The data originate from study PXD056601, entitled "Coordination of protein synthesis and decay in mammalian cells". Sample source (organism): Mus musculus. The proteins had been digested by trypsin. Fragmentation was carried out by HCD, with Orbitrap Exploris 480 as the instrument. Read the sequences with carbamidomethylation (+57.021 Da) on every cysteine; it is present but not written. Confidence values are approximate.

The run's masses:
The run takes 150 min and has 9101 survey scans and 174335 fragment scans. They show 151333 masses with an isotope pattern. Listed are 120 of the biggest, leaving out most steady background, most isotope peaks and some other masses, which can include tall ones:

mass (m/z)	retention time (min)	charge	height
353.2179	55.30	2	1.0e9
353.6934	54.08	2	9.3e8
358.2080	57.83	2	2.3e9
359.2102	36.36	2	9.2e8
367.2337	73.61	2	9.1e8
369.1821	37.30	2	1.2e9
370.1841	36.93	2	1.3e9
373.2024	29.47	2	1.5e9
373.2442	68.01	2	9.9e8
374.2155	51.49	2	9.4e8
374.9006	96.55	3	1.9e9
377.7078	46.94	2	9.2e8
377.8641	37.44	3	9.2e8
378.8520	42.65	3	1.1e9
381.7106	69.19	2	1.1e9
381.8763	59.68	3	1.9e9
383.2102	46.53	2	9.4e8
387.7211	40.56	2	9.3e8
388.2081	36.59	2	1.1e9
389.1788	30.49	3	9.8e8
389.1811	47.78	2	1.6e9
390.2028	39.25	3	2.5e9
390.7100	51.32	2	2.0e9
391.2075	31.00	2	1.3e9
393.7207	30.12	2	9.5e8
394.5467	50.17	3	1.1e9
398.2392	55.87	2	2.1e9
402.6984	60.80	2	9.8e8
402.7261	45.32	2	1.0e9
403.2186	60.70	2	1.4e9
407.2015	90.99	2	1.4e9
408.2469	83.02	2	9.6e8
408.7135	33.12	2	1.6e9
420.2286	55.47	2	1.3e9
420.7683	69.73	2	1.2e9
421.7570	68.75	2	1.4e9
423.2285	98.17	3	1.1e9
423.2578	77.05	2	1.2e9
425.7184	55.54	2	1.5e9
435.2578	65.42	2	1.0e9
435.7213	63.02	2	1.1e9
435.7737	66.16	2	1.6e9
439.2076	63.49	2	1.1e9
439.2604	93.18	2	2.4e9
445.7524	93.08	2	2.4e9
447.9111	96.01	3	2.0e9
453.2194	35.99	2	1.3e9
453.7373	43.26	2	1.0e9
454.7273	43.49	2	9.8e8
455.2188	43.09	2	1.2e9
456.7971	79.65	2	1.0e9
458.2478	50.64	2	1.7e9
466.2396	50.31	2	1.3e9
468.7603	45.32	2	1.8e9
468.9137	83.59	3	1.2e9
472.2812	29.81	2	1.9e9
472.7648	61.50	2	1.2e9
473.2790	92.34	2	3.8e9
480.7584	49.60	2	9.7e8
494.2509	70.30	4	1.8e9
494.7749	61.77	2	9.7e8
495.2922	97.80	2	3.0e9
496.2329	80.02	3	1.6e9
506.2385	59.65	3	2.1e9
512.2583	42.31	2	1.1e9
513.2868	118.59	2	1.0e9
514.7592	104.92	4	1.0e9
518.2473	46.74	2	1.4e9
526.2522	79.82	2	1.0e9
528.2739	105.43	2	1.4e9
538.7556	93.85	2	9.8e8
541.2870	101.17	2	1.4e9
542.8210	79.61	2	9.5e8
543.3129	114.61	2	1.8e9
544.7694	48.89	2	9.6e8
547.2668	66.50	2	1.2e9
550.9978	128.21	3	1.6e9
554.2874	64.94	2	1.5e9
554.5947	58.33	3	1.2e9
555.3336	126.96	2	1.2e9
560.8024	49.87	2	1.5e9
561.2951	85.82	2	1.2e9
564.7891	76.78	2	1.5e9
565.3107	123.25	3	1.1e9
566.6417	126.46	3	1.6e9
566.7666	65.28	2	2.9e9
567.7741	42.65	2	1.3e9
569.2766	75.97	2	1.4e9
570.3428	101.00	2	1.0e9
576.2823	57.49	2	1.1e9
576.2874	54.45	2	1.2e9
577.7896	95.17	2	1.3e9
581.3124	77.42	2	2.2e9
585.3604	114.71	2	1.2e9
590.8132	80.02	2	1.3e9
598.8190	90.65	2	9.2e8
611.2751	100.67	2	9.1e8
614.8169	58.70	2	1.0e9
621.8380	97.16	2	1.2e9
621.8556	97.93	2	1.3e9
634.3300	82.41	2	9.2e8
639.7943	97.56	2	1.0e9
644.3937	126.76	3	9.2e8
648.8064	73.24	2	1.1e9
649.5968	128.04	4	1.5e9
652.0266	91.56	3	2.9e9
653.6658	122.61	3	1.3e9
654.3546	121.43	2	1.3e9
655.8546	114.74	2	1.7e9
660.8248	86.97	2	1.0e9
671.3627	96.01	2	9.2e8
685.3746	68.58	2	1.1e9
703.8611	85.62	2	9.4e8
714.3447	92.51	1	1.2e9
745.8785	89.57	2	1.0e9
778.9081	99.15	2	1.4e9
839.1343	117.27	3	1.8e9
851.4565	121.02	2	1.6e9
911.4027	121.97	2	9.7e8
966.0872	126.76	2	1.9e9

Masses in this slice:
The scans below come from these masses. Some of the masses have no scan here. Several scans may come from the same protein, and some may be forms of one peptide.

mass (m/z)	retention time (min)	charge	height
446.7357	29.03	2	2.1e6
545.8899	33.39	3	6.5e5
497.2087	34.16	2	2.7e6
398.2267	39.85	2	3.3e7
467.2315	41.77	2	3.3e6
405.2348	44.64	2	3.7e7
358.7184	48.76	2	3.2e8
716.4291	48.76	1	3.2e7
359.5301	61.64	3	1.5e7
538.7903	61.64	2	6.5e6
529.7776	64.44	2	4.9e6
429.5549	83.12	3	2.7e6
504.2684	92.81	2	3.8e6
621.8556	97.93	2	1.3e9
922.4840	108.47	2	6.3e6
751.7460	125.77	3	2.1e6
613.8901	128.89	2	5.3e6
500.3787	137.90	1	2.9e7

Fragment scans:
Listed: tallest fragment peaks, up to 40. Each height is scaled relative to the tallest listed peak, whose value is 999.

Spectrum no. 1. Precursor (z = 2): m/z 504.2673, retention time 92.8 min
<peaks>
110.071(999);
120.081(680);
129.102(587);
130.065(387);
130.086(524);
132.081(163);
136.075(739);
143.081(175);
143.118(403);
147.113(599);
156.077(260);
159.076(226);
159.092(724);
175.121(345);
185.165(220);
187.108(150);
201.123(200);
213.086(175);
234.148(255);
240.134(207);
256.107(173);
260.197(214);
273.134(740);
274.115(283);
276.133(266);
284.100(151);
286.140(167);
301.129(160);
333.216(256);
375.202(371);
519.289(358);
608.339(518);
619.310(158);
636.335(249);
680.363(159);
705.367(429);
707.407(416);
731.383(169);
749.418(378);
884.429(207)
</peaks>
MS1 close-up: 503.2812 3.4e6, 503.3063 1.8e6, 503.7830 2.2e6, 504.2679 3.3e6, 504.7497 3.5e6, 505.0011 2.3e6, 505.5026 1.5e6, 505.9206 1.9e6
Best hit: NWVFQVSK (99%)
Source protein: E3 ubiquitin-protein ligase HECTD1 (Hectd1, Q69ZR2)
Explained peaks: a(2) 273.134 | immonium W 159.092 | immonium F 120.081 | y(1) 147.113 | y(1)-18 129.102 | y(1)-17 130.086 | y(5) 608.339 | y(6) 707.407 | VFQ internal 375.202 | y(3) 333.216 | y(2) 234.148 | b(2) 301.129 | b(2)-17 284.100

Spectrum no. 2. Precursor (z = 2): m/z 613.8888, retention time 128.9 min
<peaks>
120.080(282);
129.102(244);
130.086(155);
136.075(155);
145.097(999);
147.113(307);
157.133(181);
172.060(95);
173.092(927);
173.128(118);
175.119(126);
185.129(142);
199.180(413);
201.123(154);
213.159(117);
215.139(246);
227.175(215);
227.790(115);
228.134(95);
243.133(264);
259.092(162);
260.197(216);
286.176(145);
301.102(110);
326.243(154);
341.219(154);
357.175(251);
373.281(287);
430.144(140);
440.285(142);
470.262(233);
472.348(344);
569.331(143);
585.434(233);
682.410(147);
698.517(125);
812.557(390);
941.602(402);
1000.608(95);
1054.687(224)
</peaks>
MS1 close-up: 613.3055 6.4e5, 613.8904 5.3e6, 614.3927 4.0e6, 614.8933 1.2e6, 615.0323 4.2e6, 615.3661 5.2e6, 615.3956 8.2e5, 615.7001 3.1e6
Best hit: TALENLIVLLK (99%)
Source protein: E3 ubiquitin-protein ligase HECTD1 (Hectd1, Q69ZR2)
Explained peaks: a(2) 145.097 | b(2) 173.092 | LI-28 internal 199.180 | y(8) 941.602 | y(7) 812.557 | y(4) 472.348 | y(1) 147.113 | y(3) 373.281 | LE internal 243.133 | LEN internal 357.175 | LE-28 internal 215.139 | y(1)-18 129.102 | LENL internal 470.262 | y(5) 585.434 | y(9) 1054.687 | y(2) 260.197 | LI internal 227.175 | AL-28 internal 157.133 | y(1)-17 130.086 | LIV internal 326.243 | NLI internal 341.219 | b(3) 286.176 | AL internal 185.129 | NLIV internal 440.285 | y(6) 698.517 | IV internal 213.159 | NL internal 228.134

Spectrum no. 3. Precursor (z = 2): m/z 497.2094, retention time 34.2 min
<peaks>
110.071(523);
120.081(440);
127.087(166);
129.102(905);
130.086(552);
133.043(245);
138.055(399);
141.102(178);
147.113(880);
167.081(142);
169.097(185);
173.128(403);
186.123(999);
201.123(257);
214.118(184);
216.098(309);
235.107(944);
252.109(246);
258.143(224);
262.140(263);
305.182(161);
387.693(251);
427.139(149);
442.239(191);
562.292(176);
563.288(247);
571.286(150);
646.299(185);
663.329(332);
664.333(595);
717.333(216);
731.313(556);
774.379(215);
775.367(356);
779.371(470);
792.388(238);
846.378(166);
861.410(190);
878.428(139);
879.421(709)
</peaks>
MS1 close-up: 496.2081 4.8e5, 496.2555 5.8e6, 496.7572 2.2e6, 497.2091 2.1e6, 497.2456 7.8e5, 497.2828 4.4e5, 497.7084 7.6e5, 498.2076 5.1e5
Best hit: DFCEHGTK (99%)
Source protein: E3 ubiquitin-protein ligase HECTD1 (Hectd1, Q69ZR2)
Explained peaks: a(2) 235.107 | y(1)-18 129.102 | y(1) 147.113 | y(6) 731.313 | y(1)-17 130.086 | immonium H 110.071 | immonium F 120.081 | immonium C(cam) 133.043 | y(4) 442.239 | y(3) 305.182 | y(5) 571.286 | CEH internal 427.139

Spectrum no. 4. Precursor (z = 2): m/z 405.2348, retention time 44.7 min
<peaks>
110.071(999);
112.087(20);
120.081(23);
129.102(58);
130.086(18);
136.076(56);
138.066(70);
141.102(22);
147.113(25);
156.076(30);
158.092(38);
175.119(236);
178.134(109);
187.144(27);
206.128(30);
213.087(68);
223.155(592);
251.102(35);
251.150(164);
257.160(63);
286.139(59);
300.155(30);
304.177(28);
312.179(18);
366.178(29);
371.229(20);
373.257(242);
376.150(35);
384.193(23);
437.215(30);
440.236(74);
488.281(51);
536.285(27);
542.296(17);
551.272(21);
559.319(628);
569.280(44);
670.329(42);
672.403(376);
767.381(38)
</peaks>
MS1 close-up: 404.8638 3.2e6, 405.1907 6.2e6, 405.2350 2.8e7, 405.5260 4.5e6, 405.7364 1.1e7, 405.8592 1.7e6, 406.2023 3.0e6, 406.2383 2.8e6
Best hit: HIADVVR (99%)
Source protein: Ras-related protein Rab-34 (Rab34, Q64008)
Explained peaks: immonium H 110.071 | y(5) 559.319 | a(2) 223.155 | y(6) 672.403 | y(3) 373.257 | y(1) 175.119 | b(2) 251.150 | y(2)-17 257.160 | ADV internal 286.139 | y(4) 488.281 | y(1)-17 158.092 | IAD internal 300.155 | b(4) 437.215 | b(3)-18 304.177 | b(5) 536.285 | immonium R-17 112.087 | y(5)-17 542.296
Probable second peptide in the scan: APDYPTEGAHR (3+, m/z 405.19): y(2) 312.179 | y(4) 440.236 | y(5) 569.280 | y(6) 670.329 | y(7) 767.381

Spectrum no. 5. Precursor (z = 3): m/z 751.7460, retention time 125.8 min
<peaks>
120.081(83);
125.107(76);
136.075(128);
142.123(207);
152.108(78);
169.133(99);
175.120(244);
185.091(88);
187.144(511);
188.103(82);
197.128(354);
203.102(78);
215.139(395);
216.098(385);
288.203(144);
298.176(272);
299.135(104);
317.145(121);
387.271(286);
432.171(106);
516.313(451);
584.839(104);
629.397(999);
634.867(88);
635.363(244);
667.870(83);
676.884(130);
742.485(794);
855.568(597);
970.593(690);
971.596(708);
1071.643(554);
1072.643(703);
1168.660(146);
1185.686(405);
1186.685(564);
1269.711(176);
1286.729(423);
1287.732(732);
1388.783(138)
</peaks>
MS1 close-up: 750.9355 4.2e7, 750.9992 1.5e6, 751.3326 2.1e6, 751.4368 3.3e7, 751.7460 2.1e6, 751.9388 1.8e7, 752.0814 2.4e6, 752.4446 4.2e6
Best hit: GAQAIIIVFNLNDVASLEHTK (45%)
Source protein: Ras-related protein Rab-34 (Rab34, Q64008), if the peptide is right
Explained peaks: immonium F 120.081
Probable second peptide in the scan: LTTNTDLILEVLR (2+, m/z 750.94): y(1) 175.120 | b(2) 215.139 | y(2) 288.203 | y(3) 387.271 | y(4) 516.313 | y(5) 629.397 | y(6) 742.485 | y(7) 855.568 | y(8) 970.593 | y(9) 1071.643 | y(10) 1185.686 | y(11) 1286.729

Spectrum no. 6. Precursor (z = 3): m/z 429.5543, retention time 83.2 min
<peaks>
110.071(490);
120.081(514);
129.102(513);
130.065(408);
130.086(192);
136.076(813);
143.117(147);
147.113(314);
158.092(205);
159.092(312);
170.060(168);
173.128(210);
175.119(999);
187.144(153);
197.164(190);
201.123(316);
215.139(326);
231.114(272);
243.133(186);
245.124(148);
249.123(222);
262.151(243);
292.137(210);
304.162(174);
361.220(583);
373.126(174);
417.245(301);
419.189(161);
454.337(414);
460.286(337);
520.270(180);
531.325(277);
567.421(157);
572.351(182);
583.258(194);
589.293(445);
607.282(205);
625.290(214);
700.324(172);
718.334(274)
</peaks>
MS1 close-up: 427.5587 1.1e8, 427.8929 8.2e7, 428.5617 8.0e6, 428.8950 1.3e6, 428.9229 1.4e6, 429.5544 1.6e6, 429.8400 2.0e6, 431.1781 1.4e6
Best hit: DTLHSAMAVVSR (99%)
Source protein: E3 ubiquitin-protein ligase HECTD1 (Hectd1, Q69ZR2)
Explained peaks: y(1) 175.119 | y(3) 361.220 | immonium H 110.071 | y(4) 460.286 | y(5) 531.325 | y(2) 262.151 | b(6) 625.290 | b(6)-18 607.282 | y(1)-17 158.092 | y(2)-17 245.124
Probable second peptide in the scan: KLVIIEGDLER (3+, m/z 428.92): y(2) 304.162 | y(3) 417.245 | b(4) 454.337 | b(5) 567.421 | y(5) 589.293 | y(6) 718.334

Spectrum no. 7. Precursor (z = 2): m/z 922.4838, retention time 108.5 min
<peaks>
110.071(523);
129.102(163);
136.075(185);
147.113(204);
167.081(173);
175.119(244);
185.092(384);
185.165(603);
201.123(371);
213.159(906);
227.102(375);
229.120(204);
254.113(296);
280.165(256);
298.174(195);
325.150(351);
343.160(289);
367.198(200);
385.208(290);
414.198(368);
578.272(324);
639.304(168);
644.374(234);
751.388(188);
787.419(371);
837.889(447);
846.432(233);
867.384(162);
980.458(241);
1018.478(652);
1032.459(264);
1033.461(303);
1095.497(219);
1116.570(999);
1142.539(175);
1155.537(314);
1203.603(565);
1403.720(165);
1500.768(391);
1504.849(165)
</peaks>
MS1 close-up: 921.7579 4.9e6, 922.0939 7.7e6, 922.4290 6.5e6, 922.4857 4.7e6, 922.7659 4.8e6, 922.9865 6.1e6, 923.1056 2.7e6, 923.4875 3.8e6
Best hit: VLMPSLSPTMEQGNIVK (90%)
Source protein: Pyruvate dehydrogenase protein X component, mitochondrial (Pdhx, Q8BKZ9)
Explained peaks: y(10) 1116.570 | b(2) 213.159 | a(2) 185.165 | y(11) 1203.603 | y(14) 1500.768 | PSLS internal 385.208 | PSL-18 internal 280.165 | y(1) 147.113 | PSL internal 298.174 | y(13) 1403.720 | y(1)-18 129.102

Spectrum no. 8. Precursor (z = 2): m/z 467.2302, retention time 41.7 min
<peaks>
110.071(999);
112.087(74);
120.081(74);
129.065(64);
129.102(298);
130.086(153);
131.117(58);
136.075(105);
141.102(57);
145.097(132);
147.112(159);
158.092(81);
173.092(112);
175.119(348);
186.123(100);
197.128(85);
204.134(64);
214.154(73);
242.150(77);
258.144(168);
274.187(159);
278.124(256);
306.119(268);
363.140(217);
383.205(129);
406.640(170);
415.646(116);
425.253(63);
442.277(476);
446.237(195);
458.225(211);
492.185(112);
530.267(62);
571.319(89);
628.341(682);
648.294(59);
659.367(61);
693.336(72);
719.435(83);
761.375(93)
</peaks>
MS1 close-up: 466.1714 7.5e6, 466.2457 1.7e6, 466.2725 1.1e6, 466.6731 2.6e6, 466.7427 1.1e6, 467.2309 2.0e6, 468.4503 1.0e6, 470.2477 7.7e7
Best hit: AD(-h2o)HGEPIGR (90%)
Source protein: Heat shock protein HSP 90-beta (Hsp90ab1, P11499)
Explained peaks: immonium H 110.071 | y(6) 628.341 | y(4) 442.277 | y(1) 175.119 | b(3) 306.119 | a(3) 278.124 | b(4) 363.140 | p-18^2+ 458.225 | y(7)^2+ 383.205 | b(5) 492.185 | y(5) 571.319 | y(1)-17 158.092 | immonium R-17 112.087 | y(4)-17 425.253

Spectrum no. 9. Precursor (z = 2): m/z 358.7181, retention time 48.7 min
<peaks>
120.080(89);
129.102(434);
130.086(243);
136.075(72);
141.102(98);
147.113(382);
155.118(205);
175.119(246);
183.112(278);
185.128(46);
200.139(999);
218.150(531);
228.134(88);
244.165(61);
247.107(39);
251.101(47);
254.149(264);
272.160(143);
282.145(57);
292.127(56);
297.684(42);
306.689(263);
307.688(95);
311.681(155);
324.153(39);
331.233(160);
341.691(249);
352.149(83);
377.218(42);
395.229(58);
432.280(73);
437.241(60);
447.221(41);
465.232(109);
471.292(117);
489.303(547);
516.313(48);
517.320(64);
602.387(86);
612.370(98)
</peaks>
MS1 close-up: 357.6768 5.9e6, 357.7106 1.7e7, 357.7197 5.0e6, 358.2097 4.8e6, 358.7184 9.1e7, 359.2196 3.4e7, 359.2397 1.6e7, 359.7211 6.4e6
Best hit: NLGTIAK (99%)
Source protein: Heat shock protein HSP 90-beta (Hsp90ab1, P11499) (or a close relative)
Explained peaks: a(2) 200.139 | y(5) 489.303 | y(2) 218.150 | y(1)-18 129.102 | y(1) 147.113 | LGT-18 internal 254.149 | y(1)-17 130.086 | y(3) 331.233 | LGT internal 272.160 | y(5)-18 471.292 | b(2) 228.134 | y(6) 602.387 | y(4) 432.280 | IA internal 185.128

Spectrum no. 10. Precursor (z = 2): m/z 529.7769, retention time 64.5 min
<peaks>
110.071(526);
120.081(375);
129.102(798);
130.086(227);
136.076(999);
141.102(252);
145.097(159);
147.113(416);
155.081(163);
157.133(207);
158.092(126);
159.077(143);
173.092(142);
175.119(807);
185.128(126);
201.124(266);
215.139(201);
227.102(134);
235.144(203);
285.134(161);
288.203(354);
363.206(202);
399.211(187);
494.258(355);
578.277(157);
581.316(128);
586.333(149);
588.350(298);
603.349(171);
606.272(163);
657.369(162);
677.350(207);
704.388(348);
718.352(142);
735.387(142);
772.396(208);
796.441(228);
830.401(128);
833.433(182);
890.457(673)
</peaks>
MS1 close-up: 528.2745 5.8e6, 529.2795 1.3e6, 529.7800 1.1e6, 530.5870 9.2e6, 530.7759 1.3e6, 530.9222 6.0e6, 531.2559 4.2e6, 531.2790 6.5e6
Best hit: APGETSLIDR (98%)
Source protein: E3 ubiquitin-protein ligase HECTD1 (Hectd1, Q69ZR2)
Explained peaks: y(1) 175.119 | y(8) 890.457 | y(9)^2+ 494.258 | y(6) 704.388 | a(2) 141.102 | y(7) 833.433 | y(5) 603.349 | y(1)-17 158.092

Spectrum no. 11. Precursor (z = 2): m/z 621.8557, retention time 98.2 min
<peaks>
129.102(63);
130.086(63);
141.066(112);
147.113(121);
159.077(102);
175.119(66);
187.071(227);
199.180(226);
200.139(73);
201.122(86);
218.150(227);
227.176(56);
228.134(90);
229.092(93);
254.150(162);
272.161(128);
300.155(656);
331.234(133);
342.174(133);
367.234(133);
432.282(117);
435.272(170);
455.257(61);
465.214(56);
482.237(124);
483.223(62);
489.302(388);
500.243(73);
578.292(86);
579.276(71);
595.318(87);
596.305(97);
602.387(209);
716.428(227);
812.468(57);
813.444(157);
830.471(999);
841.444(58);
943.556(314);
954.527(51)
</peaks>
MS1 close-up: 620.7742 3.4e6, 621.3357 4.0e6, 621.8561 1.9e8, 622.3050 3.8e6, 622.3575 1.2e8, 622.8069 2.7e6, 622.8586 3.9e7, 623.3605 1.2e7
Relative to scan 9, this peptide measures about 526.28 Da heavier. Shared peaks include scan 9's y(1), y(2), y(3), y(4), y(5) and y(6).
Best hit: ADLINNLGTIAK (99%)
Source protein: Heat shock protein HSP 90-beta (Hsp90ab1, P11499) (or a close relative)
Explained peaks: y(8) 830.471 | b(3) 300.155 | y(5) 489.302 | y(9) 943.556 | y(2) 218.150 | b(2) 187.071 | y(7) 716.428 | LI-28 internal 199.180 | y(6) 602.387 | y(8)-17 813.444 | y(3) 331.234 | INN internal 342.174 | a(3) 272.161 | y(1) 147.113 | y(4) 432.282 | a(2) 159.077 | NN internal 229.092 | IN internal 228.134 | y(2)-17 201.122 | y(2)-18 200.139 | y(1)-17 130.086 | y(1)-18 129.102 | y(8)-18 812.468 | LI internal 227.176

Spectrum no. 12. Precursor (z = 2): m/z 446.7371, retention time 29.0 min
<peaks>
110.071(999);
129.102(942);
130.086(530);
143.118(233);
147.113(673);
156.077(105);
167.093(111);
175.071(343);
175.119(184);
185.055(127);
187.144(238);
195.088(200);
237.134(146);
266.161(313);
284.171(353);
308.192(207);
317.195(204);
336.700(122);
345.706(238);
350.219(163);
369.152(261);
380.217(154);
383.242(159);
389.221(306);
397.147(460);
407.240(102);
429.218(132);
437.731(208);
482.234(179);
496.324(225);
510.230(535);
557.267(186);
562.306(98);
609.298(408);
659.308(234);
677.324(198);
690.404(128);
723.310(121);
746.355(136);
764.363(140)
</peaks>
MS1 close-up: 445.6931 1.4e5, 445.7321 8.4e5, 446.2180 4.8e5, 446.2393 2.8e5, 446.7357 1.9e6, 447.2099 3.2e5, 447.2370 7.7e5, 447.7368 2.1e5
Best hit: DSGHLVHK (99%)
Source protein: E3 ubiquitin-protein ligase HECTD1 (Hectd1, Q69ZR2)
Explained peaks: immonium H 110.071 | y(1)-18 129.102 | y(1) 147.113 | b(5) 510.230 | y(1)-17 130.086 | b(4) 397.147 | b(6) 609.298 | y(2) 284.171 | a(2) 175.071 | y(2)-18 266.161 | y(7)^2+ 389.221 | a(4) 369.152 | y(6)^2+ 345.706 | y(4) 496.324 | p-18^2+ 437.731 | y(5)^2+ 317.195 | GH internal 195.088 | a(5) 482.234 | HLV internal 350.219 | y(3) 383.242 | y(7)-18^2+ 380.217 | VH internal 237.134 | b(7) 746.355 | y(6) 690.404 | b(2)-18 185.055 | GH-28 internal 167.093 | GHLV internal 407.240

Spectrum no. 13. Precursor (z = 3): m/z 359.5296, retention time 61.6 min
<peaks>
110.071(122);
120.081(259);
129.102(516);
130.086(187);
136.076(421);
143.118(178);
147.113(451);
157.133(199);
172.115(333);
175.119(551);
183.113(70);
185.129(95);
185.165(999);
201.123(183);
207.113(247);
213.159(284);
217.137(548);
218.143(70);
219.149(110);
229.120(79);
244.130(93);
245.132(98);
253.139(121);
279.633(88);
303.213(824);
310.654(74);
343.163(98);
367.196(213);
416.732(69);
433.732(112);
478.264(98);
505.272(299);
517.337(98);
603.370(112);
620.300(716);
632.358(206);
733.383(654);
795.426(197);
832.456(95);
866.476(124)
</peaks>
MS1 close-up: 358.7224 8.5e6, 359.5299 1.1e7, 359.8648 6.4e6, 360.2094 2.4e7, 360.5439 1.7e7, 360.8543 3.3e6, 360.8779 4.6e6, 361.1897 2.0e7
Best hit: MLVLDSDKR (99%)
Source protein: Mitogen-activated protein kinase 14 (Mapk14, P47811)
Explained peaks: LV-28 internal 185.165 | y(2) 303.213 | y(5) 620.300 | y(6) 733.383 | y(1) 175.119 | a(2) 217.137 | y(4) 505.272 | LV internal 213.159 | y(6)^2+ 367.196 | LD-28 internal 201.123 | y(4)^2+ 253.139 | b(2) 245.132 | y(7) 832.456 | DK internal 244.130 | LD internal 229.120 | y(5)^2+ 310.654 | y(7)^2+ 416.732

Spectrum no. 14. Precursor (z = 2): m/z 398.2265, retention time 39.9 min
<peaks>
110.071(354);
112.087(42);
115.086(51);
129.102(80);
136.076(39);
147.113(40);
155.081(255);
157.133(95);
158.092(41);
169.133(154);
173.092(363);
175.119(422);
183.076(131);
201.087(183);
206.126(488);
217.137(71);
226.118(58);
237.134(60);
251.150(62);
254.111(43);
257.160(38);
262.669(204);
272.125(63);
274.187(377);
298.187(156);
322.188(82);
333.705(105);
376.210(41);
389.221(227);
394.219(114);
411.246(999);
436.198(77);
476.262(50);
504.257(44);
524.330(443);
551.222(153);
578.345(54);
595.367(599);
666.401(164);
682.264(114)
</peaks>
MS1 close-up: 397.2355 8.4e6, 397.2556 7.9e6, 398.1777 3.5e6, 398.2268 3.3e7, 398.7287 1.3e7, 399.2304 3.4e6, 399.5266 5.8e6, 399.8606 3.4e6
Best hit: EAALHVR (99%)
Source protein: Ras-related protein Rab-34 (Rab34, Q64008)
Explained peaks: y(3) 411.246 | y(5) 595.367 | y(4) 524.330 | y(1) 175.119 | y(2) 274.187 | a(2) 173.092 | immonium H 110.071 | p-18^2+ 389.221 | y(4)^2+ 262.669 | b(2) 201.087 | y(6) 666.401 | y(5)^2+ 298.187 | b(2)-18 183.076 | y(3)-17 394.219 | y(6)^2+ 333.705 | ALH internal 322.188 | b(3) 272.125 | LH internal 251.150 | HV internal 237.134 | y(5)-17 578.345 | b(5)-18 504.257 | b(3)-18 254.111 | immonium R-17 112.087 | y(1)-17 158.092 | y(2)-17 257.160

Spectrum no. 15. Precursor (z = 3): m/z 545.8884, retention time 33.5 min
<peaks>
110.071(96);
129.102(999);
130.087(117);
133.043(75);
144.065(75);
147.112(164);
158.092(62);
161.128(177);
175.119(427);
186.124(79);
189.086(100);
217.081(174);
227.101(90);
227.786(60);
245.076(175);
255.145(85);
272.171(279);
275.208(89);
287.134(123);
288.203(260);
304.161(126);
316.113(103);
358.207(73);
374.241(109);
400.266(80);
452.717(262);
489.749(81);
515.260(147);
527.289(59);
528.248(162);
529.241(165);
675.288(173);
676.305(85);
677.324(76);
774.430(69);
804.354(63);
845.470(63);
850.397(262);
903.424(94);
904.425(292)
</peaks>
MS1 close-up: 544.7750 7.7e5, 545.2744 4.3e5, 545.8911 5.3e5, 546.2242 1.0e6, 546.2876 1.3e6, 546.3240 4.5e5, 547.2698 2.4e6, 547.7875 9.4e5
Best hit: DTNKDEEECNEPR (90%)
Source protein: E3 ubiquitin-protein ligase HECTD1 (Hectd1, Q69ZR2)
Explained peaks: y(1) 175.119 | y(2) 272.171 | b(2) 217.081 | y(5) 675.288 | y(4) 515.260 | a(2) 189.086 | y(2)-17 255.145 | immonium C(cam) 133.043 | y(1)-17 158.092

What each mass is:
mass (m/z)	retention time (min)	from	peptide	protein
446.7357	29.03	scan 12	DSGHLVHK	Hectd1
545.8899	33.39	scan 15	DTNKDEEECNEPR	Hectd1
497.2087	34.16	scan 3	DFCEHGTK	Hectd1
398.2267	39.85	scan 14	EAALHVR	Rab34
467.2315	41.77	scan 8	AD(-h2o)HGEPIGR	Hsp90ab1
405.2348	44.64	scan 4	HIADVVR	Rab34
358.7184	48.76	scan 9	NLGTIAK	Hsp90ab1 (or a close relative)
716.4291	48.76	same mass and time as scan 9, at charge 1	NLGTIAK	Hsp90ab1 (or a close relative)
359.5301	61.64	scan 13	MLVLDSDKR	Mapk14
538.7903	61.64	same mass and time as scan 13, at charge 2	MLVLDSDKR	Mapk14
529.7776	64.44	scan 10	APGETSLIDR	Hectd1
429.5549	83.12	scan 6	DTLHSAMAVVSR	Hectd1
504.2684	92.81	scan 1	NWVFQVSK	Hectd1
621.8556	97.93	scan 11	ADLINNLGTIAK	Hsp90ab1 (or a close relative)
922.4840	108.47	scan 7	VLMPSLSPTMEQGNIVK	Pdhx
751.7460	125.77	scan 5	GAQAIIIVFNLNDVASLEHTK (only a guess)	Rab34, if the peptide is right
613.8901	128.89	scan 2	TALENLIVLLK	Hectd1
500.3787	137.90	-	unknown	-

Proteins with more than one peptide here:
- Scans 1, 2, 3, 6, 10, 12 and 15: 7 peptides of E3 ubiquitin-protein ligase HECTD1 (Hectd1, Q69ZR2). These scans cover residues 153-172, 500-512, 892-902, 1011-1020, 1170-1177 and 1958-1965 of its 2618 residues.
- Scans 4 and 14: 2 peptides of Ras-related protein Rab-34 (Rab34, Q64008). These scans cover residues 23-29 and 232-238 of its 259 residues. Scan 5 may belong here too.
- Scans 8, 9 and 11: 3 peptides of Heat shock protein HSP 90-beta (Hsp90ab1, P11499). These scans cover residues 96-107 and 169-177 of its 724 residues. 2 of the peptides could also come from a close relative.